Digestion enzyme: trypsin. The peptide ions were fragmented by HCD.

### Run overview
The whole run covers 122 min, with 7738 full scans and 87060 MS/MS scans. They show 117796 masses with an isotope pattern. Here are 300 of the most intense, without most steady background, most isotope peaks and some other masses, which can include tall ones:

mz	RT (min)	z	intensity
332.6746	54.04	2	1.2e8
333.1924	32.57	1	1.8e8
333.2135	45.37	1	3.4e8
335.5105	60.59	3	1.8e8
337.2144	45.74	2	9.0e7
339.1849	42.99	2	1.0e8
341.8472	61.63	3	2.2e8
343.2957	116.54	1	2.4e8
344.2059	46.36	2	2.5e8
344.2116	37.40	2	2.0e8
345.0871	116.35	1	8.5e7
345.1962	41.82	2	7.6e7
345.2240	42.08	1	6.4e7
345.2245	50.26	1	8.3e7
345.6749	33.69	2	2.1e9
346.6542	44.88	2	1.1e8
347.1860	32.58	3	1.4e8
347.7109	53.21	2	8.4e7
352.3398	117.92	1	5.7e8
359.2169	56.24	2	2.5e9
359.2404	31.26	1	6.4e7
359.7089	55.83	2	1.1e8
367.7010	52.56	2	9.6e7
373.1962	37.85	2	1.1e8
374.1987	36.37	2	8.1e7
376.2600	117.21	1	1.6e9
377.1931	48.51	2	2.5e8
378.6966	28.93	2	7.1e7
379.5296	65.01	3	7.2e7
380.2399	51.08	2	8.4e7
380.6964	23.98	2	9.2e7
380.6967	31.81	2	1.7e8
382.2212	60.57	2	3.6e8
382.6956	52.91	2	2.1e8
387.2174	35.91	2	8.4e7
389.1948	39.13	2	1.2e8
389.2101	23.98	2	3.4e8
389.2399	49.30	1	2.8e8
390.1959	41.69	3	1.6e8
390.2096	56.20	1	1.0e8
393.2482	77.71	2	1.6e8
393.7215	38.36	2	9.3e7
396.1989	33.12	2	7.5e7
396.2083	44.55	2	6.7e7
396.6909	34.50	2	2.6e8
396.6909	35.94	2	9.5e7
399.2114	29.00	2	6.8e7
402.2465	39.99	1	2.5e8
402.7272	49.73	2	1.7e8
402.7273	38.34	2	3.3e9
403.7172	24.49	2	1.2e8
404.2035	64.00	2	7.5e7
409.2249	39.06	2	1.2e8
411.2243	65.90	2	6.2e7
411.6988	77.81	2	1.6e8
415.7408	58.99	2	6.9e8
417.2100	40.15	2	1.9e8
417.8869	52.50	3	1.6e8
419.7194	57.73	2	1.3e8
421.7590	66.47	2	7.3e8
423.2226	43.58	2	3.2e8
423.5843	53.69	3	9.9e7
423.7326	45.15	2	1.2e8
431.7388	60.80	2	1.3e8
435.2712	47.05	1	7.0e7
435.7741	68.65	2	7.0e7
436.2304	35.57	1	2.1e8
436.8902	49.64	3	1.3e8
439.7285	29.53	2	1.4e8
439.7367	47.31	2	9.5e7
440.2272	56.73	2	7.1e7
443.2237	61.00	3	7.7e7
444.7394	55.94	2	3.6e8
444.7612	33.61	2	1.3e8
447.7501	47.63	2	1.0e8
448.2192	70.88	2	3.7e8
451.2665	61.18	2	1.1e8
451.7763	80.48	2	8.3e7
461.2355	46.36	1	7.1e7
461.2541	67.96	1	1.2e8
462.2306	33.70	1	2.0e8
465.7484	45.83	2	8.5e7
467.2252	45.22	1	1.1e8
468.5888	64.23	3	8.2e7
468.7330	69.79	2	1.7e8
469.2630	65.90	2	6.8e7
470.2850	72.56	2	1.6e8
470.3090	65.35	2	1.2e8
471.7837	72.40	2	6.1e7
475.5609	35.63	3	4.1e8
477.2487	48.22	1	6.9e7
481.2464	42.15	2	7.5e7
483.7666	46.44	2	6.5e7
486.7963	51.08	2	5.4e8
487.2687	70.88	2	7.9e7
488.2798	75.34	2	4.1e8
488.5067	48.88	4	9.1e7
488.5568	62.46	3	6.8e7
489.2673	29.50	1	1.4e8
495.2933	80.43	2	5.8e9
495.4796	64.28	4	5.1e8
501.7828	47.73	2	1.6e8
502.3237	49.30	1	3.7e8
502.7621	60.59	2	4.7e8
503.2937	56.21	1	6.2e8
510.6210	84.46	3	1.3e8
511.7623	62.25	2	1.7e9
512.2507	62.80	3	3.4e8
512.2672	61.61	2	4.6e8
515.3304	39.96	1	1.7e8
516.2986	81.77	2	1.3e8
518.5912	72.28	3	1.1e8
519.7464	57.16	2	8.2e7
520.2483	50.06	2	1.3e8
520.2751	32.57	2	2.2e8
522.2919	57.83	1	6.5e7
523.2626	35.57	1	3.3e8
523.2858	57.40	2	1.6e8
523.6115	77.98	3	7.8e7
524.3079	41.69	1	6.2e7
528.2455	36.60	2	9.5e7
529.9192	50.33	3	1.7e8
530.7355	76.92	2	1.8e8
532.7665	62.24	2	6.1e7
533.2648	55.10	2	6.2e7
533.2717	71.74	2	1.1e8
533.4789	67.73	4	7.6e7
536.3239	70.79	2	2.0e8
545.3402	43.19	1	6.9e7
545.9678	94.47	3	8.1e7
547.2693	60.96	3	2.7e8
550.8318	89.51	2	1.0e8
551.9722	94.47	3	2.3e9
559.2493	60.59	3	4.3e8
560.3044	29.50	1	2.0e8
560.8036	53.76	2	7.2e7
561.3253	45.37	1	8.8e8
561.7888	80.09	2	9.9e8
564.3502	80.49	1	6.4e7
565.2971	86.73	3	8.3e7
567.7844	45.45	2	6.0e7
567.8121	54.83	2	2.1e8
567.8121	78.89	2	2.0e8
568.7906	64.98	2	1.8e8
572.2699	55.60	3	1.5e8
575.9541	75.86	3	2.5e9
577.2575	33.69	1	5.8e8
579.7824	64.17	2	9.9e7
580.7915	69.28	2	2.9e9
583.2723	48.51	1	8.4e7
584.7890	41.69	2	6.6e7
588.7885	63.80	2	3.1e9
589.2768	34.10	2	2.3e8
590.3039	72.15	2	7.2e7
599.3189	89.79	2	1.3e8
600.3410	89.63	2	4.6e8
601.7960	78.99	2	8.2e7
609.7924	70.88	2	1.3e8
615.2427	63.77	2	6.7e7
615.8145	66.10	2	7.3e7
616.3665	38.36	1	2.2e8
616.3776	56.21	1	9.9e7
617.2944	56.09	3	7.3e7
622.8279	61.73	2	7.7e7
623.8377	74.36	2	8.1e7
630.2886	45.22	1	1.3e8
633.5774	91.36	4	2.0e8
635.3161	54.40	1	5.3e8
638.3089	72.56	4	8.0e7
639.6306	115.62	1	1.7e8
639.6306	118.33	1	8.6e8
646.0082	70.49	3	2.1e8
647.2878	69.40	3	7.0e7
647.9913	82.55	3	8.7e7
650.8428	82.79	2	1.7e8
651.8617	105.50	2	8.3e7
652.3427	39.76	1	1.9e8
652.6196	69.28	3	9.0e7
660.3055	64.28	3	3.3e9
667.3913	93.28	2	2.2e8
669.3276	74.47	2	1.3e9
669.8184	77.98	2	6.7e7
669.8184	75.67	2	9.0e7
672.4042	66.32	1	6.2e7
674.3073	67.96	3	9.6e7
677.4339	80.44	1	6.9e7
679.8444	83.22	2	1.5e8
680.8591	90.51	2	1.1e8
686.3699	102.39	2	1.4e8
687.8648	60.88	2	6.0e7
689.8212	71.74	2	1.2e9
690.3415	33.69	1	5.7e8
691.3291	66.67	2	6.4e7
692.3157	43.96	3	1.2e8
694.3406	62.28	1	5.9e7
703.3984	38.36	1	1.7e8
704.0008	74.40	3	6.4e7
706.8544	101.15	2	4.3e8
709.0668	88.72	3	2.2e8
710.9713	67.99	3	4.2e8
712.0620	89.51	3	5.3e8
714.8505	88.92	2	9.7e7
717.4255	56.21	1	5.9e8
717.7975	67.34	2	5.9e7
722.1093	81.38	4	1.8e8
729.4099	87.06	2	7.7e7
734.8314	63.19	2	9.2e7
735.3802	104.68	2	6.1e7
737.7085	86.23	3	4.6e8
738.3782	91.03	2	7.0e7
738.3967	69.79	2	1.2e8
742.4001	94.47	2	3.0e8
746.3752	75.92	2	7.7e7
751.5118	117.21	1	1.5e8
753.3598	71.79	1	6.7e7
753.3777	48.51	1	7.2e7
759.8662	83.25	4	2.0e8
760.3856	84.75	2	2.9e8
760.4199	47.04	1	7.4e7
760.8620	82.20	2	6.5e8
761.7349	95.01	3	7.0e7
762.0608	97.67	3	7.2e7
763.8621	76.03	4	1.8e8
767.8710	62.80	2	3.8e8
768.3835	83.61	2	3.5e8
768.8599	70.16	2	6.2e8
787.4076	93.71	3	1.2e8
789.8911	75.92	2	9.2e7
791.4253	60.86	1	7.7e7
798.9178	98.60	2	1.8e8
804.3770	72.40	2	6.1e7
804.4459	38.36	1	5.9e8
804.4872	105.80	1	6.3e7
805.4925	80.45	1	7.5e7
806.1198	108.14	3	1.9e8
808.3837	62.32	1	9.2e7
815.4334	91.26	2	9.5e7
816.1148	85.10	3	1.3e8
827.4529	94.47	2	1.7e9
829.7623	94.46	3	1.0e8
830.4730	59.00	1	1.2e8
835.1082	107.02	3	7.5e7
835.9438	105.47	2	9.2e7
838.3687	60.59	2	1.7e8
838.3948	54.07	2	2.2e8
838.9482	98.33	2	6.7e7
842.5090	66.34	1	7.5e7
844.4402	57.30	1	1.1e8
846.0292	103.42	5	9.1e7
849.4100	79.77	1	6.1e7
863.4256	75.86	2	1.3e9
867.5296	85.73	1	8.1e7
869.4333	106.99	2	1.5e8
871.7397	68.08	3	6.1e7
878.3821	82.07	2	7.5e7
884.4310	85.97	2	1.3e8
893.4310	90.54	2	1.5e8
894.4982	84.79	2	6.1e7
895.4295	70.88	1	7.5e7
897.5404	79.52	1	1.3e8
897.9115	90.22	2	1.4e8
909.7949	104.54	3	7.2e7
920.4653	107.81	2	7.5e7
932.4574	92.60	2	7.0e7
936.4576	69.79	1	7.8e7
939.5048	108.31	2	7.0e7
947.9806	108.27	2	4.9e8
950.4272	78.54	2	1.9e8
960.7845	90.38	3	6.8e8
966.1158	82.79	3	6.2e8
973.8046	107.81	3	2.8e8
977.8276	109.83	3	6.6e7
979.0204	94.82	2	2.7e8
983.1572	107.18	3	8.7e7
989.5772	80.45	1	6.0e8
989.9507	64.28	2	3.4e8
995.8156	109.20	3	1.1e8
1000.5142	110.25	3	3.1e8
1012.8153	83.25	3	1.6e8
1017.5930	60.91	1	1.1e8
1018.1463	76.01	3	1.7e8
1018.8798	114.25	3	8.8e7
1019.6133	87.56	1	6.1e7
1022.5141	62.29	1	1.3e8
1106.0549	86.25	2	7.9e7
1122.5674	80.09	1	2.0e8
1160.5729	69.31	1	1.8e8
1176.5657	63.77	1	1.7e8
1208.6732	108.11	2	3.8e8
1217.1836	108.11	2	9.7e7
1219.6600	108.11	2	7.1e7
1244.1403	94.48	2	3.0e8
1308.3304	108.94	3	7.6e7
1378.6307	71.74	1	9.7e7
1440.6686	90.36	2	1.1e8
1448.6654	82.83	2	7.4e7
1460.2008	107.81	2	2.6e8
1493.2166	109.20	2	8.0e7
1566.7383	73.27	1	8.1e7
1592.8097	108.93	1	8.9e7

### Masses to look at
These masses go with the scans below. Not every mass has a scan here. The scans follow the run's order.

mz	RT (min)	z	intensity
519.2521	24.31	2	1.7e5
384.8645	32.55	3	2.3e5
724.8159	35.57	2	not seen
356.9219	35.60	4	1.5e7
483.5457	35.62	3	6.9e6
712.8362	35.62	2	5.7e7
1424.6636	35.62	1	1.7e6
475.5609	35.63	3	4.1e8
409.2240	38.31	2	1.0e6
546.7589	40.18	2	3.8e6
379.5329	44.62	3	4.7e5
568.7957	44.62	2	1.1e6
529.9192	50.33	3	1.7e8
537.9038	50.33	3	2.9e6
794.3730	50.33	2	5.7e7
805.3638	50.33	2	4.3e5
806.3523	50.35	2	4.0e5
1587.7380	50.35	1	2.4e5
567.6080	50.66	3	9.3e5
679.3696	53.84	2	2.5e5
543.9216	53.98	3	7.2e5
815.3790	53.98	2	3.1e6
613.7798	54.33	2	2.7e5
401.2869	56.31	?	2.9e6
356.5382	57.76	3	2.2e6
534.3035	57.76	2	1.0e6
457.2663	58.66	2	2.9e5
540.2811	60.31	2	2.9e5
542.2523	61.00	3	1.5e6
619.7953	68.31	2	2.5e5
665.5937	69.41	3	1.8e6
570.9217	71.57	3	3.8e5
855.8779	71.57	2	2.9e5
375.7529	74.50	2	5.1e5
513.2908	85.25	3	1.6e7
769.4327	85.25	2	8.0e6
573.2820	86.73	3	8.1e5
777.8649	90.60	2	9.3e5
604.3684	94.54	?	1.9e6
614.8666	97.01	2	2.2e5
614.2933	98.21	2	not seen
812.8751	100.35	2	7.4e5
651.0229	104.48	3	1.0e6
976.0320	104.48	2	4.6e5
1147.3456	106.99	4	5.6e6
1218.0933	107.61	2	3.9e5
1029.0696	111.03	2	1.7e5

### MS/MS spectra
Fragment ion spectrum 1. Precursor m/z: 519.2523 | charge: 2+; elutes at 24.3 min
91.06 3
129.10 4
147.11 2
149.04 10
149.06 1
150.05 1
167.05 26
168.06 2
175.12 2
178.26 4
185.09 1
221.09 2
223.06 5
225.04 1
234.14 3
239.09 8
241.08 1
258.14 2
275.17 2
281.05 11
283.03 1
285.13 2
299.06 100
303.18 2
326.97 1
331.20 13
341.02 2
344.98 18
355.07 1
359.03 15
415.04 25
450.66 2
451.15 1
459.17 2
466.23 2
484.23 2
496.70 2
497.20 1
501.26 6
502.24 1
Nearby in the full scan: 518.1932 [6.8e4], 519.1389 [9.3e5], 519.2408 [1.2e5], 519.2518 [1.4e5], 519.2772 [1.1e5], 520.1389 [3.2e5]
Peptide matches: unidentified

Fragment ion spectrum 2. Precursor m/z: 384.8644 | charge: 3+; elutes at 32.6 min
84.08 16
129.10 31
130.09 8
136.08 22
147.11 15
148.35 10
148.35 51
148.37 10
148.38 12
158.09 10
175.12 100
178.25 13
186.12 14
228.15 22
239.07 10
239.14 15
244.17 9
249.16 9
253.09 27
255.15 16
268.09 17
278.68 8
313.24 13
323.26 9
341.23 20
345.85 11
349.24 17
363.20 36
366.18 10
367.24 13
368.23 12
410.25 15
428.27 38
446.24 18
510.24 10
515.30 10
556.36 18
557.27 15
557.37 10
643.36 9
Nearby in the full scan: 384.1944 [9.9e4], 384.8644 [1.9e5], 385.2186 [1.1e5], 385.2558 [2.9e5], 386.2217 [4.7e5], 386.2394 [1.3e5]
Peptide matches: {"RALSSQM(ox)STR": "99%"}
Identified fragments: 175.12 = y(1); 428.27 = b(4); 363.20 = y(3); 228.15 = b(2); 341.23 = b(3); 446.24 = y(4)-CH4SO; 410.25 = b(4)-H2O; 313.24 = a(3); 510.24 = y(4); 515.30 = b(5); 158.09 = y(1)-NH3; 643.36 = b(6)

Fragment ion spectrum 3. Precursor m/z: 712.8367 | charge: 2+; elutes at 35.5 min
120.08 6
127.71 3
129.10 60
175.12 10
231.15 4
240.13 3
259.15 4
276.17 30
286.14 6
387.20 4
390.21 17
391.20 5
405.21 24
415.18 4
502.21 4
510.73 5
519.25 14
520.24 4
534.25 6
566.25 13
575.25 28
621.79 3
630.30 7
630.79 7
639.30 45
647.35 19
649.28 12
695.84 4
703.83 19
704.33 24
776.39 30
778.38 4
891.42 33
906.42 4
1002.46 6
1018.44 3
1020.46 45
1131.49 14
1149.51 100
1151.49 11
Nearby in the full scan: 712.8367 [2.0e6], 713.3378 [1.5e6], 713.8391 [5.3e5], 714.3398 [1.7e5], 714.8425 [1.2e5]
Peptide matches: {"FKEEDEKESQR": "99%"}
Identified fragments: 1149.51 = y(9); 639.30 = y(10)²⁺; 1020.46 = y(8); 891.42 = y(7); 276.17 = b(2); 776.39 = y(6); 575.25 = y(9)²⁺; 704.33 = precursor-NH3²⁺; 405.21 = b(3); 647.35 = y(5); 703.83 = precursor-H2O²⁺; 390.21 = y(3); 519.25 = y(4); 1131.49 = y(9)-H2O; 566.25 = y(9)-H2O²⁺; 649.28 = b(5); 630.30 = y(10)-H2O²⁺; 630.79 = y(10)-NH3²⁺; 120.08 = F immonium; 1002.46 = y(8)-H2O; 534.25 = b(4); 510.73 = y(8)²⁺; 387.20 = b(3)-H2O; 906.42 = b(7); 259.15 = b(2)-NH3; 1018.44 = b(8)-NH3

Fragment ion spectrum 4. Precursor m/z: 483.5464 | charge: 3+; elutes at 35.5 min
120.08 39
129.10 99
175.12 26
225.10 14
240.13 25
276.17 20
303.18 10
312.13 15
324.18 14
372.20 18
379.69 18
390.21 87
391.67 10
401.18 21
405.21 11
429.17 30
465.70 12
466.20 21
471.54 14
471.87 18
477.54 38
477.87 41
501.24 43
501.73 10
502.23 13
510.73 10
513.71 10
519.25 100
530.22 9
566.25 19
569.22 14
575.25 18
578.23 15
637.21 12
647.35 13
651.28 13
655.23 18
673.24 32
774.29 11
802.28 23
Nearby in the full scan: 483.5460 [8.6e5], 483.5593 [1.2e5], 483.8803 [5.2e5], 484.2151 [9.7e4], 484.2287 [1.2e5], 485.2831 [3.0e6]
Compared with scan 3, this peptide measures about 23.96 Da heavier. Recurring here: that scan's b(2), y(3), y(4), y(5) and y(8)²⁺. Shifted by that mass, divided by the ion's charge: scan 3's b(3) to 429.17, b(5) to 673.24, y(10)²⁺ to 651.28.
Peptide matches: {"FKEEDEKESQR + an aluminium ion in place of three protons (+23.958 Da) (site open)": "90%"}
Identified fragments: 519.25 = y(4); 390.21 = y(3); 501.24 = y(4)-H2O; 477.87 = precursor-NH3³⁺; 120.08 = F immonium; 477.54 = precursor-H2O³⁺; 673.24 = b(5); 429.17 = b(3); 175.12 = y(1); 802.28 = b(6); 401.18 = a(3); 276.17 = b(2); 655.23 = b(5)-H2O; 379.69 = y(6)-H2O²⁺; 372.20 = y(3)-H2O; 578.23 = y(9)-H2O²⁺; 324.18 = y(5)²⁺; 647.35 = y(5); 651.28 = y(10)²⁺; 465.70 = b(7)²⁺; 774.29 = a(6); 510.73 = y(8)²⁺; 303.18 = y(2); 501.73 = y(8)-H2O²⁺; 530.22 = b(8)²⁺

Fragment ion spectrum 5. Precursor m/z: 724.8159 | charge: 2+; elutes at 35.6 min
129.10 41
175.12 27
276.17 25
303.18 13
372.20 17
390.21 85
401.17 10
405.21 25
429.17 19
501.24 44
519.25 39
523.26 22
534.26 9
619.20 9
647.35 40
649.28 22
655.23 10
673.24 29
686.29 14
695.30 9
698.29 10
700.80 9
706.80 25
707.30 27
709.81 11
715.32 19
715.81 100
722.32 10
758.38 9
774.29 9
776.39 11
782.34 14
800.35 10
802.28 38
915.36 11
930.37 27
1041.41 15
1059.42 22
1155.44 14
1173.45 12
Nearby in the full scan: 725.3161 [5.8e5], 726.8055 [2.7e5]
The same neutral mass as scan 4, at another charge and at about the same time. A modification may sit on another residue here, which would move the fragments between the two sites. Shared peaks include scan 4's b(2), b(5), b(6), y(1), y(2), y(3), y(4) and y(5).
Peptide matches: {"FKEEDEKESQR plus an aluminium ion in place of three protons (+23.958 Da), site not determined": "90%"}
Identified fragments: 715.81 = precursor-H2O²⁺; 390.21 = y(3); 501.24 = y(4)-H2O; 647.35 = y(5); 519.25 = y(4); 802.28 = b(6); 673.24 = b(5); 930.37 = b(7); 175.12 = y(1); 276.17 = b(2); 405.21 = b(3); 1059.42 = b(8); 372.20 = y(3)-H2O; 1041.41 = b(8)-H2O; 1155.44 = y(9)-H2O; 303.18 = y(2); 1173.45 = y(9); 915.36 = y(7); 776.39 = y(6); 655.23 = b(5)-H2O; 774.29 = a(6); 534.26 = b(4); 758.38 = y(6)-H2O

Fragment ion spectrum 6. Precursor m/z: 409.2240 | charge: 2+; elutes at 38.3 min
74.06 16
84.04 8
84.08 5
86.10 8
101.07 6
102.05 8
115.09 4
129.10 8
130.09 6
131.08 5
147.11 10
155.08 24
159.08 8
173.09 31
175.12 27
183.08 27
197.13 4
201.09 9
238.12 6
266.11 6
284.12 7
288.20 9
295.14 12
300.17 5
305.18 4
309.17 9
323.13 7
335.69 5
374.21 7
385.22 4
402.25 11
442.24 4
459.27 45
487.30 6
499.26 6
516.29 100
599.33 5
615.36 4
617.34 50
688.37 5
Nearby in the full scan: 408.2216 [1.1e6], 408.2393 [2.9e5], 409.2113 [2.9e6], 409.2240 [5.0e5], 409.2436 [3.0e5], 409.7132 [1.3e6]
Peptide matches: {"AAQLEASK": "30%", "AQQSNIR via the M+1 peak": "25%"}
The fragments do not clearly separate these candidates.
Identified fragments (first sequence): 147.11 = y(1); 102.05 = E immonium; 129.10 = y(1)-H2O; 86.10 = L/I immonium; 84.04 = E-H2O immonium; 101.07 = Q immonium; 130.09 = y(1)-NH3; 84.08 = K-NH3 immonium; 305.18 = y(3); 115.09 = a(2)

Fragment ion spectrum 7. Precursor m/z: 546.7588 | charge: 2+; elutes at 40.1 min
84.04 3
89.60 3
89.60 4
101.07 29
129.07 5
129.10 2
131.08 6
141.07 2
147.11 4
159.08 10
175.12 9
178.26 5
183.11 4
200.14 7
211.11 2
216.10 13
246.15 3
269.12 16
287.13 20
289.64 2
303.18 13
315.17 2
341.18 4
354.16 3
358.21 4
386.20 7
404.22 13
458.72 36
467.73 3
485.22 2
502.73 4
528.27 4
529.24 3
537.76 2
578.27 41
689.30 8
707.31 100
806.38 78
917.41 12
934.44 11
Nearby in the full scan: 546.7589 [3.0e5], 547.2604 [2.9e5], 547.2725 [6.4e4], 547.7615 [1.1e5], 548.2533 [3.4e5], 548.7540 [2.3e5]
Peptide matches: {"ASQVEC[+71.0371]TGAR": "90%"}
Identified fragments: 707.31 = y(6); 806.38 = y(7); 578.27 = y(5); 458.72 = y(8)-H2O²⁺; 101.07 = Q immonium; 287.13 = b(3); 269.12 = b(3)-H2O; 303.18 = y(3); 216.10 = int SQ; 404.22 = y(4); 917.41 = y(8)-NH3; 934.44 = y(8); 159.08 = b(2); 175.12 = y(1); 386.20 = b(4); 131.08 = a(2); 129.07 = int GA; 502.73 = y(9)-NH3²⁺; 358.21 = a(4); 467.73 = y(8)²⁺; 84.04 = E-H2O immonium; 354.16 = y(6)²⁺; 246.15 = y(2); 141.07 = b(2)-H2O; 289.64 = y(5)²⁺; 315.17 = int SQV

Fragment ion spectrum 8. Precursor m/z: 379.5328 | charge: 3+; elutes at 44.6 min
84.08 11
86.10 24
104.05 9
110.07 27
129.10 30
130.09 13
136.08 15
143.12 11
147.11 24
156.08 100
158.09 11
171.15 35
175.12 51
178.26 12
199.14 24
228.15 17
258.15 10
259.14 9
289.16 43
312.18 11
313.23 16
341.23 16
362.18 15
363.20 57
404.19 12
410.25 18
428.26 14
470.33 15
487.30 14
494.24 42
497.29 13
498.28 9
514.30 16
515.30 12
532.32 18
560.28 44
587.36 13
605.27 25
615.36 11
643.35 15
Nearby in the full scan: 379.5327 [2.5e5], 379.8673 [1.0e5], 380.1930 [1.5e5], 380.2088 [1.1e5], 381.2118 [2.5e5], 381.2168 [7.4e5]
Against scan 2, this peptide measures about 15.99 Da lighter. Shared peaks include scan 2's b(2), b(3), b(4), b(5), b(6), y(1) and y(3). Shifted by that mass: scan 2's y(4) to 494.24.
Peptide matches: {"RALSSQMSTR": "99%"}
Identified fragments: 363.20 = y(3); 175.12 = y(1); 494.24 = y(4); 605.27 = y(5)-NH3; 86.10 = L/I immonium; 410.25 = b(4)-H2O; 228.15 = b(2); 341.23 = b(3); 313.23 = a(3); 643.35 = b(6); 428.26 = b(4); 487.30 = a(5); 497.29 = b(5)-H2O; 515.30 = b(5); 615.36 = a(6); 158.09 = y(1)-NH3; 258.15 = b(5)²⁺; 259.14 = y(2)-NH3; 104.05 = M immonium

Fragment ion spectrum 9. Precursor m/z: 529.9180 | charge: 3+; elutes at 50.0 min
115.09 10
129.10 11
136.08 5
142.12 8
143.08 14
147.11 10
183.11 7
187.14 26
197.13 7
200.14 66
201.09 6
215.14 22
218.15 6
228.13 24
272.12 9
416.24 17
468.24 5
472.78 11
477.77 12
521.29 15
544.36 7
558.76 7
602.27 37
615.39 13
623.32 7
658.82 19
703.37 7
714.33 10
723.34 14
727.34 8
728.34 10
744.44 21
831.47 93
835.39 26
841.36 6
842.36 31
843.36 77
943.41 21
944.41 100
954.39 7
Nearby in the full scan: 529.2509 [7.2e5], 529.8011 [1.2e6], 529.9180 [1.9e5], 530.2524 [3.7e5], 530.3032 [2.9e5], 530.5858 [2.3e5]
Peptide matches: {"AAELSGSHPDYNQAK": "99%"}
Identified fragments: 200.14 = y(2)-H2O; 602.27 = y(11)²⁺; 835.39 = y(7); 658.82 = y(12)²⁺; 143.08 = b(2); 723.34 = y(13)²⁺; 129.10 = y(1)-H2O; 115.09 = a(2); 714.33 = y(13)-H2O²⁺; 147.11 = y(1); 272.12 = b(3); 558.76 = y(10)²⁺; 623.32 = y(5); 218.15 = y(2); 136.08 = Y immonium

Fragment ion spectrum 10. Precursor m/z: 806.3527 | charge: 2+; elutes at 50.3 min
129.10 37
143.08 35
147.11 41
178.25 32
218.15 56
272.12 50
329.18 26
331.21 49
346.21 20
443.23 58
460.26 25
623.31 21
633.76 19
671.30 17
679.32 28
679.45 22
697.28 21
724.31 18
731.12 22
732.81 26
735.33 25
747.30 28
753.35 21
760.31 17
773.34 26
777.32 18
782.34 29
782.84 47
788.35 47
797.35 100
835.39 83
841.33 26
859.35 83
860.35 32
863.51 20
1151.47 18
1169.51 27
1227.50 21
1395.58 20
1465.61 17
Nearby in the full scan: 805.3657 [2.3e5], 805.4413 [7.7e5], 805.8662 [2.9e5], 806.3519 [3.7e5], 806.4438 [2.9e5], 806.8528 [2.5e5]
Compared with scan 9, the neutral mass is about 23.96 Da heavier. Shared peaks include that scan's b(2), b(3), y(1), y(2) and y(5). Moved by the same mass: that scan's y(7) to 859.35.
Peptide matches: {"AAELSGSHPDYNQAK with an aluminium ion in place of three protons (+23.958 Da); the site is not settled": "90%"}
Identified fragments: 797.35 = precursor-H2O²⁺; 859.35 = y(7); 443.23 = y(4)-NH3; 218.15 = y(2); 272.12 = b(3); 147.11 = y(1); 129.10 = y(1)-H2O; 143.08 = b(2); 841.33 = y(7)-H2O; 329.18 = y(3)-NH3; 735.33 = b(8)-H2O; 460.26 = y(4); 753.35 = b(8); 623.31 = y(5); 1227.50 = y(11); 346.21 = y(3); 633.76 = b(12)²⁺; 724.31 = b(14)-H2O²⁺; 1465.61 = b(14)

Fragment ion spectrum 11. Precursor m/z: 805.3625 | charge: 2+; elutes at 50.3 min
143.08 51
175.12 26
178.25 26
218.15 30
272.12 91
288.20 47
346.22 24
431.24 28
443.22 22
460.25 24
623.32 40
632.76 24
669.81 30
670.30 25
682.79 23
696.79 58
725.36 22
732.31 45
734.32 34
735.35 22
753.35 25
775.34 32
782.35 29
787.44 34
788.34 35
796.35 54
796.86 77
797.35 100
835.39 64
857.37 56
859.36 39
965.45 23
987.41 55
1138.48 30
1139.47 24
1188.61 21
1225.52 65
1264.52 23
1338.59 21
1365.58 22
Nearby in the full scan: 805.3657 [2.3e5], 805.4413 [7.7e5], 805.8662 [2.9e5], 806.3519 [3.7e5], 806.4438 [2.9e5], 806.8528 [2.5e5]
Compared with scan 9, this peptide measures about 21.98 Da heavier. Recurring here: that scan's b(2), b(3), y(2) and y(5). Shifted by that mass, divided by the ion's charge: scan 9's y(7) to 857.37, y(12)²⁺ to 669.81, y(13)²⁺ to 734.32.
Peptide matches: {"AAELSGSHPDYNQAK with a sodium ion in place of a proton (+21.982 Da) (unlocalised)": "90%"}
Identified fragments: 272.12 = b(3); 796.86 = precursor-NH3²⁺; 1225.52 = y(11); 696.79 = b(13)²⁺; 857.37 = y(7); 987.41 = b(10); 796.35 = precursor-H2O²⁺; 143.08 = b(2); 732.31 = b(14)²⁺; 623.32 = y(5); 734.32 = y(13)²⁺; 218.15 = y(2); 1138.48 = y(10); 669.81 = y(12)²⁺; 753.35 = b(8); 346.22 = y(3); 460.25 = y(4); 632.76 = b(12)²⁺; 1264.52 = b(12); 735.35 = b(8)-H2O; 443.22 = y(4)-NH3; 725.36 = a(8); 1338.59 = y(12)

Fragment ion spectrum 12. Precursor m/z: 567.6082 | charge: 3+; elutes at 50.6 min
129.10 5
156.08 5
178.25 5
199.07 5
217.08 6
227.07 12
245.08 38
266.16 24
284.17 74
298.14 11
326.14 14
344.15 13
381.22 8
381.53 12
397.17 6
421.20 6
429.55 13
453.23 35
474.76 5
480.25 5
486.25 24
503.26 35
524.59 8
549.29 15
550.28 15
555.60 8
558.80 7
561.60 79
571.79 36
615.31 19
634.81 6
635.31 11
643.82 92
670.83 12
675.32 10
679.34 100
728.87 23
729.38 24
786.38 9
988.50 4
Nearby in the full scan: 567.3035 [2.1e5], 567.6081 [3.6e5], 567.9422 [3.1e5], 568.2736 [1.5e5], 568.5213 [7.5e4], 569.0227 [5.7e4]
Peptide matches: {"EDVAGSHGSFTNARPR": "99%"}
Identified fragments: 679.34 = y(13)²⁺; 643.82 = y(12)²⁺; 561.60 = precursor-H2O³⁺; 245.08 = b(2); 571.79 = y(10)²⁺; 453.23 = y(13)³⁺; 503.26 = y(9)²⁺; 486.25 = y(14)³⁺; 729.38 = y(14)²⁺ 13C; 728.87 = y(14)²⁺; 615.31 = y(11)²⁺; 326.14 = b(3)-H2O; 344.15 = b(3); 227.07 = b(2)-H2O; 670.83 = y(13)-NH3²⁺; 635.31 = y(12)-NH3²⁺; 786.38 = y(15)²⁺; 524.59 = y(15)³⁺; 634.81 = y(12)-H2O²⁺; 397.17 = b(4)-H2O; 217.08 = a(2); 474.76 = y(8)²⁺; 988.50 = y(9)-NH3

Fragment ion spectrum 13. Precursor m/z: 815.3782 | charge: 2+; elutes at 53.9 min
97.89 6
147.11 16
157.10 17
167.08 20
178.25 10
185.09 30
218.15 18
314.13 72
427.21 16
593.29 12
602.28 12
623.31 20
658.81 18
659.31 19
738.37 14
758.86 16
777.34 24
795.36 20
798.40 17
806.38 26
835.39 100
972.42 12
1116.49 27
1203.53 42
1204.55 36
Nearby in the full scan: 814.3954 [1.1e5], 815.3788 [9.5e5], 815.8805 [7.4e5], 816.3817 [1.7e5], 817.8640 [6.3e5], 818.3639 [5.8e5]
Compared with scan 9, this peptide measures about 42.01 Da heavier. Shared peaks include scan 9's y(1), y(2), y(5), y(7), y(11)²⁺ and y(12)²⁺. Shifted by that mass: scan 9's b(2) to 185.09, b(3) to 314.13.
Peptide matches: {"(ac)-AAELSGSHPDYNQAK": "85%"}
Identified fragments: 835.39 = y(7); 314.13 = b(3); 1203.53 = y(11); 185.09 = b(2); 1116.49 = y(10); 806.38 = precursor-H2O²⁺; 777.34 = b(8)-H2O; 795.36 = b(8); 623.31 = y(5); 167.08 = b(2)-H2O; 659.31 = y(12)²⁺ 13C; 218.15 = y(2); 658.81 = y(12)²⁺; 157.10 = a(2); 758.86 = y(14)²⁺; 427.21 = b(4); 147.11 = y(1); 602.28 = y(11)²⁺

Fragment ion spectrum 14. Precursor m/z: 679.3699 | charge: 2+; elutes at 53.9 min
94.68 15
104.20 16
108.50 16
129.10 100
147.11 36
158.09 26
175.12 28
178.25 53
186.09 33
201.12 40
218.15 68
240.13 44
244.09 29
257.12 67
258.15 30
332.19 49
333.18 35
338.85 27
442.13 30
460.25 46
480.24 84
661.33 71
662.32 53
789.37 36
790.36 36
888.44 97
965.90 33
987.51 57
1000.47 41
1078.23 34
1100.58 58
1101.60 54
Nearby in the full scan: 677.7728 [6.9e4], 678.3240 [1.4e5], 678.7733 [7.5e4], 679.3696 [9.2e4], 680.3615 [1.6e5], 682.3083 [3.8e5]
Peptide matches: {"KEIVVNDVNEAK": "99%"}
Identified fragments: 129.10 = y(1)-H2O; 888.44 = y(8); 218.15 = y(2); 987.51 = y(9); 240.13 = b(2)-H2O; 201.12 = y(2)-NH3; 790.36 = y(7) 13C; 147.11 = y(1); 789.37 = y(7); 258.15 = b(2)

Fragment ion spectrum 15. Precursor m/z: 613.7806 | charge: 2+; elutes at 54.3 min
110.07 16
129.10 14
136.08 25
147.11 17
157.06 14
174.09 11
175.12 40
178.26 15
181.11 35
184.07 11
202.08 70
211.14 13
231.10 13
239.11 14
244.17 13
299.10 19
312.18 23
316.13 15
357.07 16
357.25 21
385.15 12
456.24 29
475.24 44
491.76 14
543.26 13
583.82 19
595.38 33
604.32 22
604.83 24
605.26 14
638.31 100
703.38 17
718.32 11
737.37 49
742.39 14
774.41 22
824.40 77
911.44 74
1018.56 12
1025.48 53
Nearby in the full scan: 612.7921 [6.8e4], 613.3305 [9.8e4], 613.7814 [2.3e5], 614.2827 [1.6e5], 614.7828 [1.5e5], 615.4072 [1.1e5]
Peptide matches: {"SNNSSVYYHR": "99%"}
Identified fragments: 638.31 = y(4); 824.40 = y(6); 911.44 = y(7); 202.08 = b(2); 1025.48 = y(8); 737.37 = y(5); 475.24 = y(3); 175.12 = y(1); 136.08 = Y immonium; 312.18 = y(2); 299.10 = b(3)-NH3; 110.07 = H immonium; 316.13 = b(3); 605.26 = precursor-NH3²⁺; 385.15 = b(4)-H2O; 174.09 = a(2); 184.07 = b(2)-H2O

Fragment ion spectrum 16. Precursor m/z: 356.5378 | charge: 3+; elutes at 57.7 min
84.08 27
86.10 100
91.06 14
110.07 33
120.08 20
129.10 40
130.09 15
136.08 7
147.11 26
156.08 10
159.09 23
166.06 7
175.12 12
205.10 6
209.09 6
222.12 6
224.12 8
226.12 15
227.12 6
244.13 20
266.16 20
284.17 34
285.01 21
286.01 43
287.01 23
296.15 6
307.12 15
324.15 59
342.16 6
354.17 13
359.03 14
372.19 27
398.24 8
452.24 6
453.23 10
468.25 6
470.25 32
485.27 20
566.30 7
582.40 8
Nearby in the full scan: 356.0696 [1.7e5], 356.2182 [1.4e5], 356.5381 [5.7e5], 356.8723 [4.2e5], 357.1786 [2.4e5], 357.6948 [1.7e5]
Peptide matches: {"DKQLIWHK": "99%"}
Identified fragments: 86.10 = L/I immonium; 324.15 = int WH; 129.10 = y(1)-H2O; 284.17 = y(2); 110.07 = H immonium; 470.25 = y(3); 372.19 = b(3); 84.08 = K-NH3 immonium; 147.11 = y(1); 159.09 = W immonium; 485.27 = b(4); 244.13 = b(2); 266.16 = y(2)-H2O; 130.09 = y(1)-NH3; 226.12 = b(2)-H2O; 354.17 = b(3)-H2O; 453.23 = y(3)-NH3; 468.25 = b(4)-NH3; 296.15 = int WH-CO; 452.24 = b(7)-H2O²⁺; 227.12 = y(3)-NH3²⁺

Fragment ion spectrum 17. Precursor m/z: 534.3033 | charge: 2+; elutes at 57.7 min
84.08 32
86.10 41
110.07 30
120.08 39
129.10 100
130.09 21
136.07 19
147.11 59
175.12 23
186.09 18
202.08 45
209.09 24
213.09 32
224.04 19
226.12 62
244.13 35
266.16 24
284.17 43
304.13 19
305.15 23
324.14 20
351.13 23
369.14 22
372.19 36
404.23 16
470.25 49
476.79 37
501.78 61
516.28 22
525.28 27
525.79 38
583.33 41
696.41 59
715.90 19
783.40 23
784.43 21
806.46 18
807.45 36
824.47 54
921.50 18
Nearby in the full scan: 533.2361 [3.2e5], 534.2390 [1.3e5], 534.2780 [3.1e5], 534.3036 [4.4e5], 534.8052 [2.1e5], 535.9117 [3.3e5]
Same neutral mass as scan 16, in a different charge state and at about the same time. Shared peaks include that scan's b(2), b(3), y(1), y(2) and y(3).
Peptide matches: {"DKQLIWHK": "99%"}
Identified fragments: 129.10 = y(1)-H2O; 226.12 = b(2)-H2O; 696.41 = y(5); 147.11 = y(1); 824.47 = y(6); 470.25 = y(3); 284.17 = y(2); 583.33 = y(4); 86.10 = L/I immonium; 525.79 = precursor-NH3²⁺; 476.79 = y(7)²⁺; 807.45 = y(6)-NH3; 372.19 = b(3); 244.13 = b(2); 84.08 = K-NH3 immonium; 110.07 = H immonium; 266.16 = y(2)-H2O; 784.43 = b(6); 130.09 = y(1)-NH3; 324.14 = int WH; 921.50 = b(7); 404.23 = y(6)-NH3²⁺

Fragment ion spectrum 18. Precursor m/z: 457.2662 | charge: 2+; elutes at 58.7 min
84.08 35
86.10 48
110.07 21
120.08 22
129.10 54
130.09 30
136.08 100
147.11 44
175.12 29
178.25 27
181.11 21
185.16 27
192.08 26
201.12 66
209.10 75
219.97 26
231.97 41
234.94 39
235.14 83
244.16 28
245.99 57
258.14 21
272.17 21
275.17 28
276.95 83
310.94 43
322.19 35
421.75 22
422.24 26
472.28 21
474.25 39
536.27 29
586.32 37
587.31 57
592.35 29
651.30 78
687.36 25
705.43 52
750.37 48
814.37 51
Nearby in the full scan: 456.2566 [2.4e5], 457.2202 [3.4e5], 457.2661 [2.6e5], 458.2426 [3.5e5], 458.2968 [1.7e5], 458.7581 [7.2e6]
Peptide matches: {"AHLVAFQK": "99%"}
Identified fragments: 209.10 = b(2); 129.10 = y(1)-H2O; 705.43 = y(6); 86.10 = L/I immonium; 147.11 = y(1); 322.19 = b(3); 84.08 = K-NH3 immonium; 130.09 = y(1)-NH3; 592.35 = y(5); 275.17 = y(2); 422.24 = y(3); 421.75 = y(7)²⁺; 120.08 = F immonium; 181.11 = a(2); 110.07 = H immonium; 258.14 = y(2)-NH3

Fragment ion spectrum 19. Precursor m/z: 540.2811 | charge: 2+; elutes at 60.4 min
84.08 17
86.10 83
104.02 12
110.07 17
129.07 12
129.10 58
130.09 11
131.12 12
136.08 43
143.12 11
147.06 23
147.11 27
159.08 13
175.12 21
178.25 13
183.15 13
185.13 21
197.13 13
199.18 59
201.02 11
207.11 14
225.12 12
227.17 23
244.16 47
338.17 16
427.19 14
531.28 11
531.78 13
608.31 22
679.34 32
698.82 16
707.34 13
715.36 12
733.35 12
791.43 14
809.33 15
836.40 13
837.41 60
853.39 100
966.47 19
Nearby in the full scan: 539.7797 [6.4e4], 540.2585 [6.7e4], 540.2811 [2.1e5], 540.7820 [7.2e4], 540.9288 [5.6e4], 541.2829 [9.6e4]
Peptide matches: {"ILC[+71.0371]AYNSPK": "90%"}
Identified fragments: 853.39 = y(7); 86.10 = L/I immonium; 199.18 = a(2); 129.10 = y(1)-H2O; 244.16 = y(2); 136.08 = Y immonium; 679.34 = y(6); 147.11 = y(1); 227.17 = b(2); 608.31 = y(5); 966.47 = y(8); 84.08 = K-NH3 immonium; 427.19 = y(7)²⁺; 531.78 = precursor-H2O²⁺ 13C; 836.40 = b(7); 130.09 = y(1)-NH3; 531.28 = precursor-H2O²⁺

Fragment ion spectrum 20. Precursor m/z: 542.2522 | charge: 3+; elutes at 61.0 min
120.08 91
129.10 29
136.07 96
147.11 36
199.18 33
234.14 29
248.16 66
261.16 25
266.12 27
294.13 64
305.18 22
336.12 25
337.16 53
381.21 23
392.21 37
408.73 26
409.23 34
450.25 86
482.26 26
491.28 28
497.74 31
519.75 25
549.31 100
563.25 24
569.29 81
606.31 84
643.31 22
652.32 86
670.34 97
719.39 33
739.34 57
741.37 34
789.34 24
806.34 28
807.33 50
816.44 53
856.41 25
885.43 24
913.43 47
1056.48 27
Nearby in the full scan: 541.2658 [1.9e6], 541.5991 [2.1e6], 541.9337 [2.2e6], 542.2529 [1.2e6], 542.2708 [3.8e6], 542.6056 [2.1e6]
Peptide matches: {"FC[+71.0371]GEIDHFKNDTK": "75%"}
Identified fragments: 120.08 = F immonium; 652.32 = y(11)²⁺; 248.16 = y(2); 294.13 = a(2); 739.34 = y(12)²⁺; 147.11 = y(1); 129.10 = y(1)-H2O; 643.31 = y(11)-H2O²⁺

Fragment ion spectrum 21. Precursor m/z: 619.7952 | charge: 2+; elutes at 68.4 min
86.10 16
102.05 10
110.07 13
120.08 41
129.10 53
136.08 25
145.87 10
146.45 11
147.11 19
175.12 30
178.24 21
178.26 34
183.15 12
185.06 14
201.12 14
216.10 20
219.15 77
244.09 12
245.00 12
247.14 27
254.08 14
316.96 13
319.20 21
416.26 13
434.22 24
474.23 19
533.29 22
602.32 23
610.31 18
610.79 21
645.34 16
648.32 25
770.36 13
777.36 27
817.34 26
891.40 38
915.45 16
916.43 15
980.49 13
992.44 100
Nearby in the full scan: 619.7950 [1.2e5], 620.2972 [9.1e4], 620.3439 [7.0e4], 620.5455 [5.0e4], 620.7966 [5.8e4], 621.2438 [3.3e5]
Peptide matches: {"FVTNEDVGAMR": "99%"}
Identified fragments: 992.44 = y(9); 219.15 = a(2); 120.08 = F immonium; 891.40 = y(8); 175.12 = y(1); 777.36 = y(7); 247.14 = b(2); 648.32 = y(6); 434.22 = y(4); 533.29 = y(5); 610.79 = precursor-H2O²⁺; 216.10 = int TN; 201.12 = int VT; 244.09 = int NE; 102.05 = E immonium

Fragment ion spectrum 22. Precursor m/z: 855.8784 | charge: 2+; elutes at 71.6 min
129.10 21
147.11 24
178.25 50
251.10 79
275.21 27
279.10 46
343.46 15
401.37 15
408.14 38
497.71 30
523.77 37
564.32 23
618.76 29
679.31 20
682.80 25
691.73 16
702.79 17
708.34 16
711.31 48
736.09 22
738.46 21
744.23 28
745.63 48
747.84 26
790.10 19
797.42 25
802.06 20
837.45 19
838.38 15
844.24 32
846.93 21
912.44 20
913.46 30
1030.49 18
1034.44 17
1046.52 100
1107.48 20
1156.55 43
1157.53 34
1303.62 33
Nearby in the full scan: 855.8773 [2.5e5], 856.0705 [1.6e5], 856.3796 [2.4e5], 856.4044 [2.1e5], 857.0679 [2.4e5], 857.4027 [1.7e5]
Peptide matches: {"DYEFDQSTTSFDKK": "90%"}
Identified fragments: 251.10 = a(2); 279.10 = b(2); 1156.55 = y(10); 408.14 = b(3); 1303.62 = y(11); 913.46 = y(8); 275.21 = y(2); 147.11 = y(1); 129.10 = y(1)-H2O

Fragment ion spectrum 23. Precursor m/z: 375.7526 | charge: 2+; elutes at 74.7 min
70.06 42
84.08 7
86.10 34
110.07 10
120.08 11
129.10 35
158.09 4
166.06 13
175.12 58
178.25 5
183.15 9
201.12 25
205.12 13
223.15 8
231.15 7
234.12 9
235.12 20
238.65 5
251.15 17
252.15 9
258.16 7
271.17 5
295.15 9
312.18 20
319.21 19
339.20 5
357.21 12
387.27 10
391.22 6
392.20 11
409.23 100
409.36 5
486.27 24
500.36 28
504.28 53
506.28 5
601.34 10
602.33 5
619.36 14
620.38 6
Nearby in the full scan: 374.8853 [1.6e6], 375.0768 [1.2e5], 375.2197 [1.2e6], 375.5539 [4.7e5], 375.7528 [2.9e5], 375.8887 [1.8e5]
Peptide matches: no peptide assigned

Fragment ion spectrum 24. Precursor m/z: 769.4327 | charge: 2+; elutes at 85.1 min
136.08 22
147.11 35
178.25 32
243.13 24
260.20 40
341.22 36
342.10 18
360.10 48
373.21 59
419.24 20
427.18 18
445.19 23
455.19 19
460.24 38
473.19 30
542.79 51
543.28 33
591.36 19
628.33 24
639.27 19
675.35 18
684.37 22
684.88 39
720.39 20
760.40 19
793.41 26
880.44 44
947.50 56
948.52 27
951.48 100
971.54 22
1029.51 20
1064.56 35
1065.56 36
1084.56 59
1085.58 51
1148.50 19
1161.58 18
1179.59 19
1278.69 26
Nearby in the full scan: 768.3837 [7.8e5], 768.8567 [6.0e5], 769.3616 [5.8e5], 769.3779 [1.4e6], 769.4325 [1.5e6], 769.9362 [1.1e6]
Peptide matches: {"VALGIHGSDIESVLK": "99%"}
Identified fragments: 1084.56 = y(10); 947.50 = y(9); 542.79 = y(10)²⁺; 260.20 = y(2); 341.22 = b(4); 147.11 = y(1); 445.19 = int SDIE; 684.37 = y(13)²⁺; 591.36 = b(6); 1179.59 = b(12); 1161.58 = b(12)-H2O

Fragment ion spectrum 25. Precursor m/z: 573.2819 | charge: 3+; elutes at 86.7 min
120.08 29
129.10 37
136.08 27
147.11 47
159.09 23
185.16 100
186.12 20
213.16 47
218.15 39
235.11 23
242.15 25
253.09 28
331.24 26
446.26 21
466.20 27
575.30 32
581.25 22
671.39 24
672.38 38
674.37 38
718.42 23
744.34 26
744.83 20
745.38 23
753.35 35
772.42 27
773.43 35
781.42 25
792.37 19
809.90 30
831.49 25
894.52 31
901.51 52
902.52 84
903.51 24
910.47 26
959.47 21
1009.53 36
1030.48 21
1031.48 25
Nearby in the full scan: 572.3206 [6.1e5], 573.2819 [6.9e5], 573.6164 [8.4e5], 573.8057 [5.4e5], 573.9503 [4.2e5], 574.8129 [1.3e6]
Peptide matches: {"VLNVDDHNLVEDLAK and an aluminium ion in place of three protons (+23.958 Da), position not fixed by the fragments": "90%"}
Identified fragments: 185.16 = a(2); 901.51 = y(8); 213.16 = b(2); 147.11 = y(1); 218.15 = y(2); 674.37 = y(6); 129.10 = y(1)-H2O; 753.35 = y(13)²⁺; 575.30 = y(5); 809.90 = y(14)²⁺; 253.09 = int DH; 466.20 = b(8)²⁺; 331.24 = y(3); 744.34 = y(13)-H2O²⁺; 446.26 = y(4); 744.83 = y(13)-NH3²⁺

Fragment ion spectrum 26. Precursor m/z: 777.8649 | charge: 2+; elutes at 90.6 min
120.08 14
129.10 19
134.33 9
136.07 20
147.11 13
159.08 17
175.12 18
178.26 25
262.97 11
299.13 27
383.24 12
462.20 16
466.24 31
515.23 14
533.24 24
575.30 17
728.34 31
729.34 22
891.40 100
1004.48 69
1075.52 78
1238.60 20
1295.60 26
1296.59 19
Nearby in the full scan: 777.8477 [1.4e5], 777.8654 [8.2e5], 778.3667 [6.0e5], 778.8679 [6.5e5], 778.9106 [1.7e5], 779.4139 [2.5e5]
Peptide matches: {"SATGYAIYFDYQR": "99%"}
Identified fragments: 891.40 = y(6); 1075.52 = y(8); 1004.48 = y(7); 466.24 = y(3); 728.34 = y(5); 299.13 = b(4)-H2O; 1295.60 = y(10); 533.24 = b(6)-H2O; 1238.60 = y(9); 136.07 = Y immonium; 175.12 = y(1); 159.08 = b(2); 462.20 = b(5)-H2O; 120.08 = F immonium

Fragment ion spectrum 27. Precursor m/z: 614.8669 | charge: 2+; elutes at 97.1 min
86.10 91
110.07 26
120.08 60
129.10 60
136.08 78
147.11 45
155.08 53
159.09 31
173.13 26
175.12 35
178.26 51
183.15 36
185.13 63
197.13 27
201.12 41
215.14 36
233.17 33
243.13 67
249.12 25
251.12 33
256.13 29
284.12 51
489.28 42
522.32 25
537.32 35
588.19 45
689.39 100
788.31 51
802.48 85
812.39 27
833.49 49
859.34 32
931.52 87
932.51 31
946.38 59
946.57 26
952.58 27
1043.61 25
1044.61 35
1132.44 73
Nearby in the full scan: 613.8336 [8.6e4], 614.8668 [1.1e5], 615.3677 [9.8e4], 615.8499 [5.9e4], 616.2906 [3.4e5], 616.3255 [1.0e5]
Peptide matches: {"IAIEISLLSNR": "99%"}
Identified fragments: 689.39 = y(6); 86.10 = L/I immonium; 931.52 = y(8); 802.48 = y(7); 185.13 = b(2); 489.28 = y(4); 175.12 = y(1); 1044.61 = y(9)

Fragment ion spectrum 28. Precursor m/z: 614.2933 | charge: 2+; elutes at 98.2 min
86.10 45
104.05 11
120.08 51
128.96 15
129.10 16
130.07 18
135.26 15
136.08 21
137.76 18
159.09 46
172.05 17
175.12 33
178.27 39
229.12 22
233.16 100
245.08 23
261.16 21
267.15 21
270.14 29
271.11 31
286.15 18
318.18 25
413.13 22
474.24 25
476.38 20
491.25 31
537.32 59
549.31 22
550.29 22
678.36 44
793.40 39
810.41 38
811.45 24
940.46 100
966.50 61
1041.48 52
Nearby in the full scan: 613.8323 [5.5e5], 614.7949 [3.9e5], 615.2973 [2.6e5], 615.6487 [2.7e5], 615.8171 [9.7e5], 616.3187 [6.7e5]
Peptide matches: {"WTFDEFVQR": "99%"}
Identified fragments: 940.46 = y(7); 1041.48 = y(8); 120.08 = F immonium; 159.09 = W immonium; 678.36 = y(5); 793.40 = y(6); 175.12 = y(1); 549.31 = y(4); 286.15 = y(2)-NH3

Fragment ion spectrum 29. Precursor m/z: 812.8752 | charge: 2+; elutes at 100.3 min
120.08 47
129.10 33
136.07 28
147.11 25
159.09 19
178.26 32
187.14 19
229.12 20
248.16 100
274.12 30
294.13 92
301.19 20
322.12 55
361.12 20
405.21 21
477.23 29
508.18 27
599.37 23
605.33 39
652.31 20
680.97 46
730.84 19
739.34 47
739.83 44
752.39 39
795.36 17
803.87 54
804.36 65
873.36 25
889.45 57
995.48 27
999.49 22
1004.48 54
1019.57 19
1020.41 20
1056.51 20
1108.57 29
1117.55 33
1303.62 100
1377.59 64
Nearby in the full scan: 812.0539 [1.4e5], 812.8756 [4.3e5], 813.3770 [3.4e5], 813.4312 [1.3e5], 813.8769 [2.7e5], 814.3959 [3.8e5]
Peptide matches: {"FC[+71.0371]GEIDHFKNDTK": "90%"}
Identified fragments: 1303.62 = y(11); 248.16 = y(2); 294.13 = a(2); 804.36 = precursor-NH3²⁺; 1377.59 = b(11); 889.45 = y(7); 322.12 = b(2); 803.87 = precursor-H2O²⁺; 1004.48 = y(8); 120.08 = F immonium; 739.34 = y(12)²⁺; 752.39 = y(6); 605.33 = y(5); 1117.55 = y(9); 129.10 = y(1)-H2O; 477.23 = y(4); 508.18 = b(4); 147.11 = y(1); 873.36 = b(7); 229.12 = int ID; 652.31 = y(11)²⁺; 730.84 = y(12)-NH3²⁺

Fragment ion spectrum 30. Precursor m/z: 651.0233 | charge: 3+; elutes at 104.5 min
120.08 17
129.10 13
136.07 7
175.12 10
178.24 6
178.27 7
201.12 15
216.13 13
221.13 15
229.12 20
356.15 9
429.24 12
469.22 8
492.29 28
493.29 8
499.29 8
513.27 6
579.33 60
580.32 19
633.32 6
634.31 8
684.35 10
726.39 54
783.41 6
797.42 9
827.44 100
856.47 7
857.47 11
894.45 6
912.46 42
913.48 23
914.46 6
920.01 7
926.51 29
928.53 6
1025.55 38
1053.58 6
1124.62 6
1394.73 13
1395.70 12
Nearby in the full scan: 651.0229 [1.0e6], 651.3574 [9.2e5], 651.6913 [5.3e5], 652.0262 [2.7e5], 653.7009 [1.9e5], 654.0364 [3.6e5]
Peptide matches: {"LDISKPEEIVTFSGFLR": "99%"}
Identified fragments: 827.44 = y(7); 579.33 = y(5); 726.39 = y(6); 912.46 = b(8); 1025.55 = b(9); 926.51 = y(8); 492.29 = y(4); 229.12 = b(2); 120.08 = F immonium; 201.12 = a(2); 216.13 = int SK; 1394.73 = y(12); 429.24 = b(4); 175.12 = y(1); 469.22 = int PEEI; 1124.62 = b(10); 783.41 = b(7); 894.45 = b(8)-H2O

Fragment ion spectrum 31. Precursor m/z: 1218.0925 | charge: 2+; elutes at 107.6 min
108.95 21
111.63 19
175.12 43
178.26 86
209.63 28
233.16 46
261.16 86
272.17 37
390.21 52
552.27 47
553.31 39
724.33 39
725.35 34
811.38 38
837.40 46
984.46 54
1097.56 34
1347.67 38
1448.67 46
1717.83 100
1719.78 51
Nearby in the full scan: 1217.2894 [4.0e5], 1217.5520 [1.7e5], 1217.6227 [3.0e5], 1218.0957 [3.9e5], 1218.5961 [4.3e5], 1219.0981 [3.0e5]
Peptide matches: {"LFEVGGDPATTSYLFLGDYVDR": "90%"}
Identified fragments: 1717.83 = y(15); 261.16 = b(2); 984.46 = y(8); 390.21 = b(3); 552.27 = y(4); 837.40 = y(7); 233.16 = a(2); 1448.67 = y(12); 175.12 = y(1); 724.33 = y(6); 1347.67 = y(11); 1097.56 = y(9)

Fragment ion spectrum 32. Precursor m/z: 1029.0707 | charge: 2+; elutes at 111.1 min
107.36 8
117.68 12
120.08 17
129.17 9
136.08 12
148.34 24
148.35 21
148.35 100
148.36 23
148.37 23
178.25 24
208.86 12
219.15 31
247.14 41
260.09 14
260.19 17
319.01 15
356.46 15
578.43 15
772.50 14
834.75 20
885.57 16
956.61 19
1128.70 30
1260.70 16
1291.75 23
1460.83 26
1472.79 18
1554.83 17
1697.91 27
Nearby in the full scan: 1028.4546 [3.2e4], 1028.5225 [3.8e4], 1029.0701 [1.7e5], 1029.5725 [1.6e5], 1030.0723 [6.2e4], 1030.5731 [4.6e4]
Peptide matches: {"FVLSGDFYTAAILANTIIK": "90%"}
Identified fragments: 247.14 = b(2); 219.15 = a(2); 1128.70 = y(11); 1697.91 = y(16); 1291.75 = y(12); 956.61 = y(9); 120.08 = F immonium; 260.19 = y(2); 885.57 = y(8); 772.50 = y(7); 136.08 = Y immonium

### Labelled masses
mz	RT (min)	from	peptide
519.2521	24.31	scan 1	not assigned
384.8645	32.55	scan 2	RALSSQM(ox)STR
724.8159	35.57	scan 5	FKEEDEKESQR, carrying an aluminium ion in place of three protons (+23.958 Da) at an undetermined site
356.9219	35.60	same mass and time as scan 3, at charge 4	FKEEDEKESQR
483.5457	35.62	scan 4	FKEEDEKESQR + an aluminium ion in place of three protons (+23.958 Da) (site open)
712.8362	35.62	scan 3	FKEEDEKESQR
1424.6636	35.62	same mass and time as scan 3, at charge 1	FKEEDEKESQR
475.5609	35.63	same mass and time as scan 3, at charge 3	FKEEDEKESQR
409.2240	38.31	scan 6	AAQLEASK (only a guess)
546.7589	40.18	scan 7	ASQVEC[+71.0371]TGAR
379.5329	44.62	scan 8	RALSSQMSTR
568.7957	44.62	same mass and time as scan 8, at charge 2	RALSSQMSTR
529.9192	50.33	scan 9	AAELSGSHPDYNQAK
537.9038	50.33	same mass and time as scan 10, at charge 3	AAELSGSHPDYNQAK with an aluminium ion in place of three protons (+23.958 Da) (unlocalised)
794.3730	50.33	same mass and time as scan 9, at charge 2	AAELSGSHPDYNQAK
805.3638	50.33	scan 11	AAELSGSHPDYNQAK and a sodium ion in place of a proton (+21.982 Da), position not fixed by the fragments
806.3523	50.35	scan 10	AAELSGSHPDYNQAK, carrying an aluminium ion in place of three protons (+23.958 Da) at an undetermined site
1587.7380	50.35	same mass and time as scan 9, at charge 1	AAELSGSHPDYNQAK
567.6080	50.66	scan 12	EDVAGSHGSFTNARPR
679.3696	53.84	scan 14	KEIVVNDVNEAK
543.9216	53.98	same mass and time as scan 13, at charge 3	(ac)-AAELSGSHPDYNQAK
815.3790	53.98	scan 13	(ac)-AAELSGSHPDYNQAK
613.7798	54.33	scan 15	SNNSSVYYHR
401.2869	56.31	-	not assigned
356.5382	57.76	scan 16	DKQLIWHK
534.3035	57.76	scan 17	DKQLIWHK
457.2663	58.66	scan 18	AHLVAFQK
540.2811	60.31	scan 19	ILC[+71.0371]AYNSPK
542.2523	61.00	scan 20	FC[+71.0371]GEIDHFKNDTK (uncertain)
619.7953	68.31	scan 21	FVTNEDVGAMR
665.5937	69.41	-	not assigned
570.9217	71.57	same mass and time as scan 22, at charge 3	DYEFDQSTTSFDKK
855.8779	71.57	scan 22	DYEFDQSTTSFDKK
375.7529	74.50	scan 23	not assigned
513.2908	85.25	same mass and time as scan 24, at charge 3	VALGIHGSDIESVLK
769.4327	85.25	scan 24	VALGIHGSDIESVLK
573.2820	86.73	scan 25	VLNVDDHNLVEDLAK, carrying an aluminium ion in place of three protons (+23.958 Da) at an undetermined site
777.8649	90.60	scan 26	SATGYAIYFDYQR
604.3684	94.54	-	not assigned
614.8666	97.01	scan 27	IAIEISLLSNR
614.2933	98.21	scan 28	WTFDEFVQR
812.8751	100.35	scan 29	FC[+71.0371]GEIDHFKNDTK
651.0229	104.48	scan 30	LDISKPEEIVTFSGFLR
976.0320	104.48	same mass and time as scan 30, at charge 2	LDISKPEEIVTFSGFLR
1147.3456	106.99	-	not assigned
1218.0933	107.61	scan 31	LFEVGGDPATTSYLFLGDYVDR
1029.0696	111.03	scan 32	FVLSGDFYTAAILANTIIK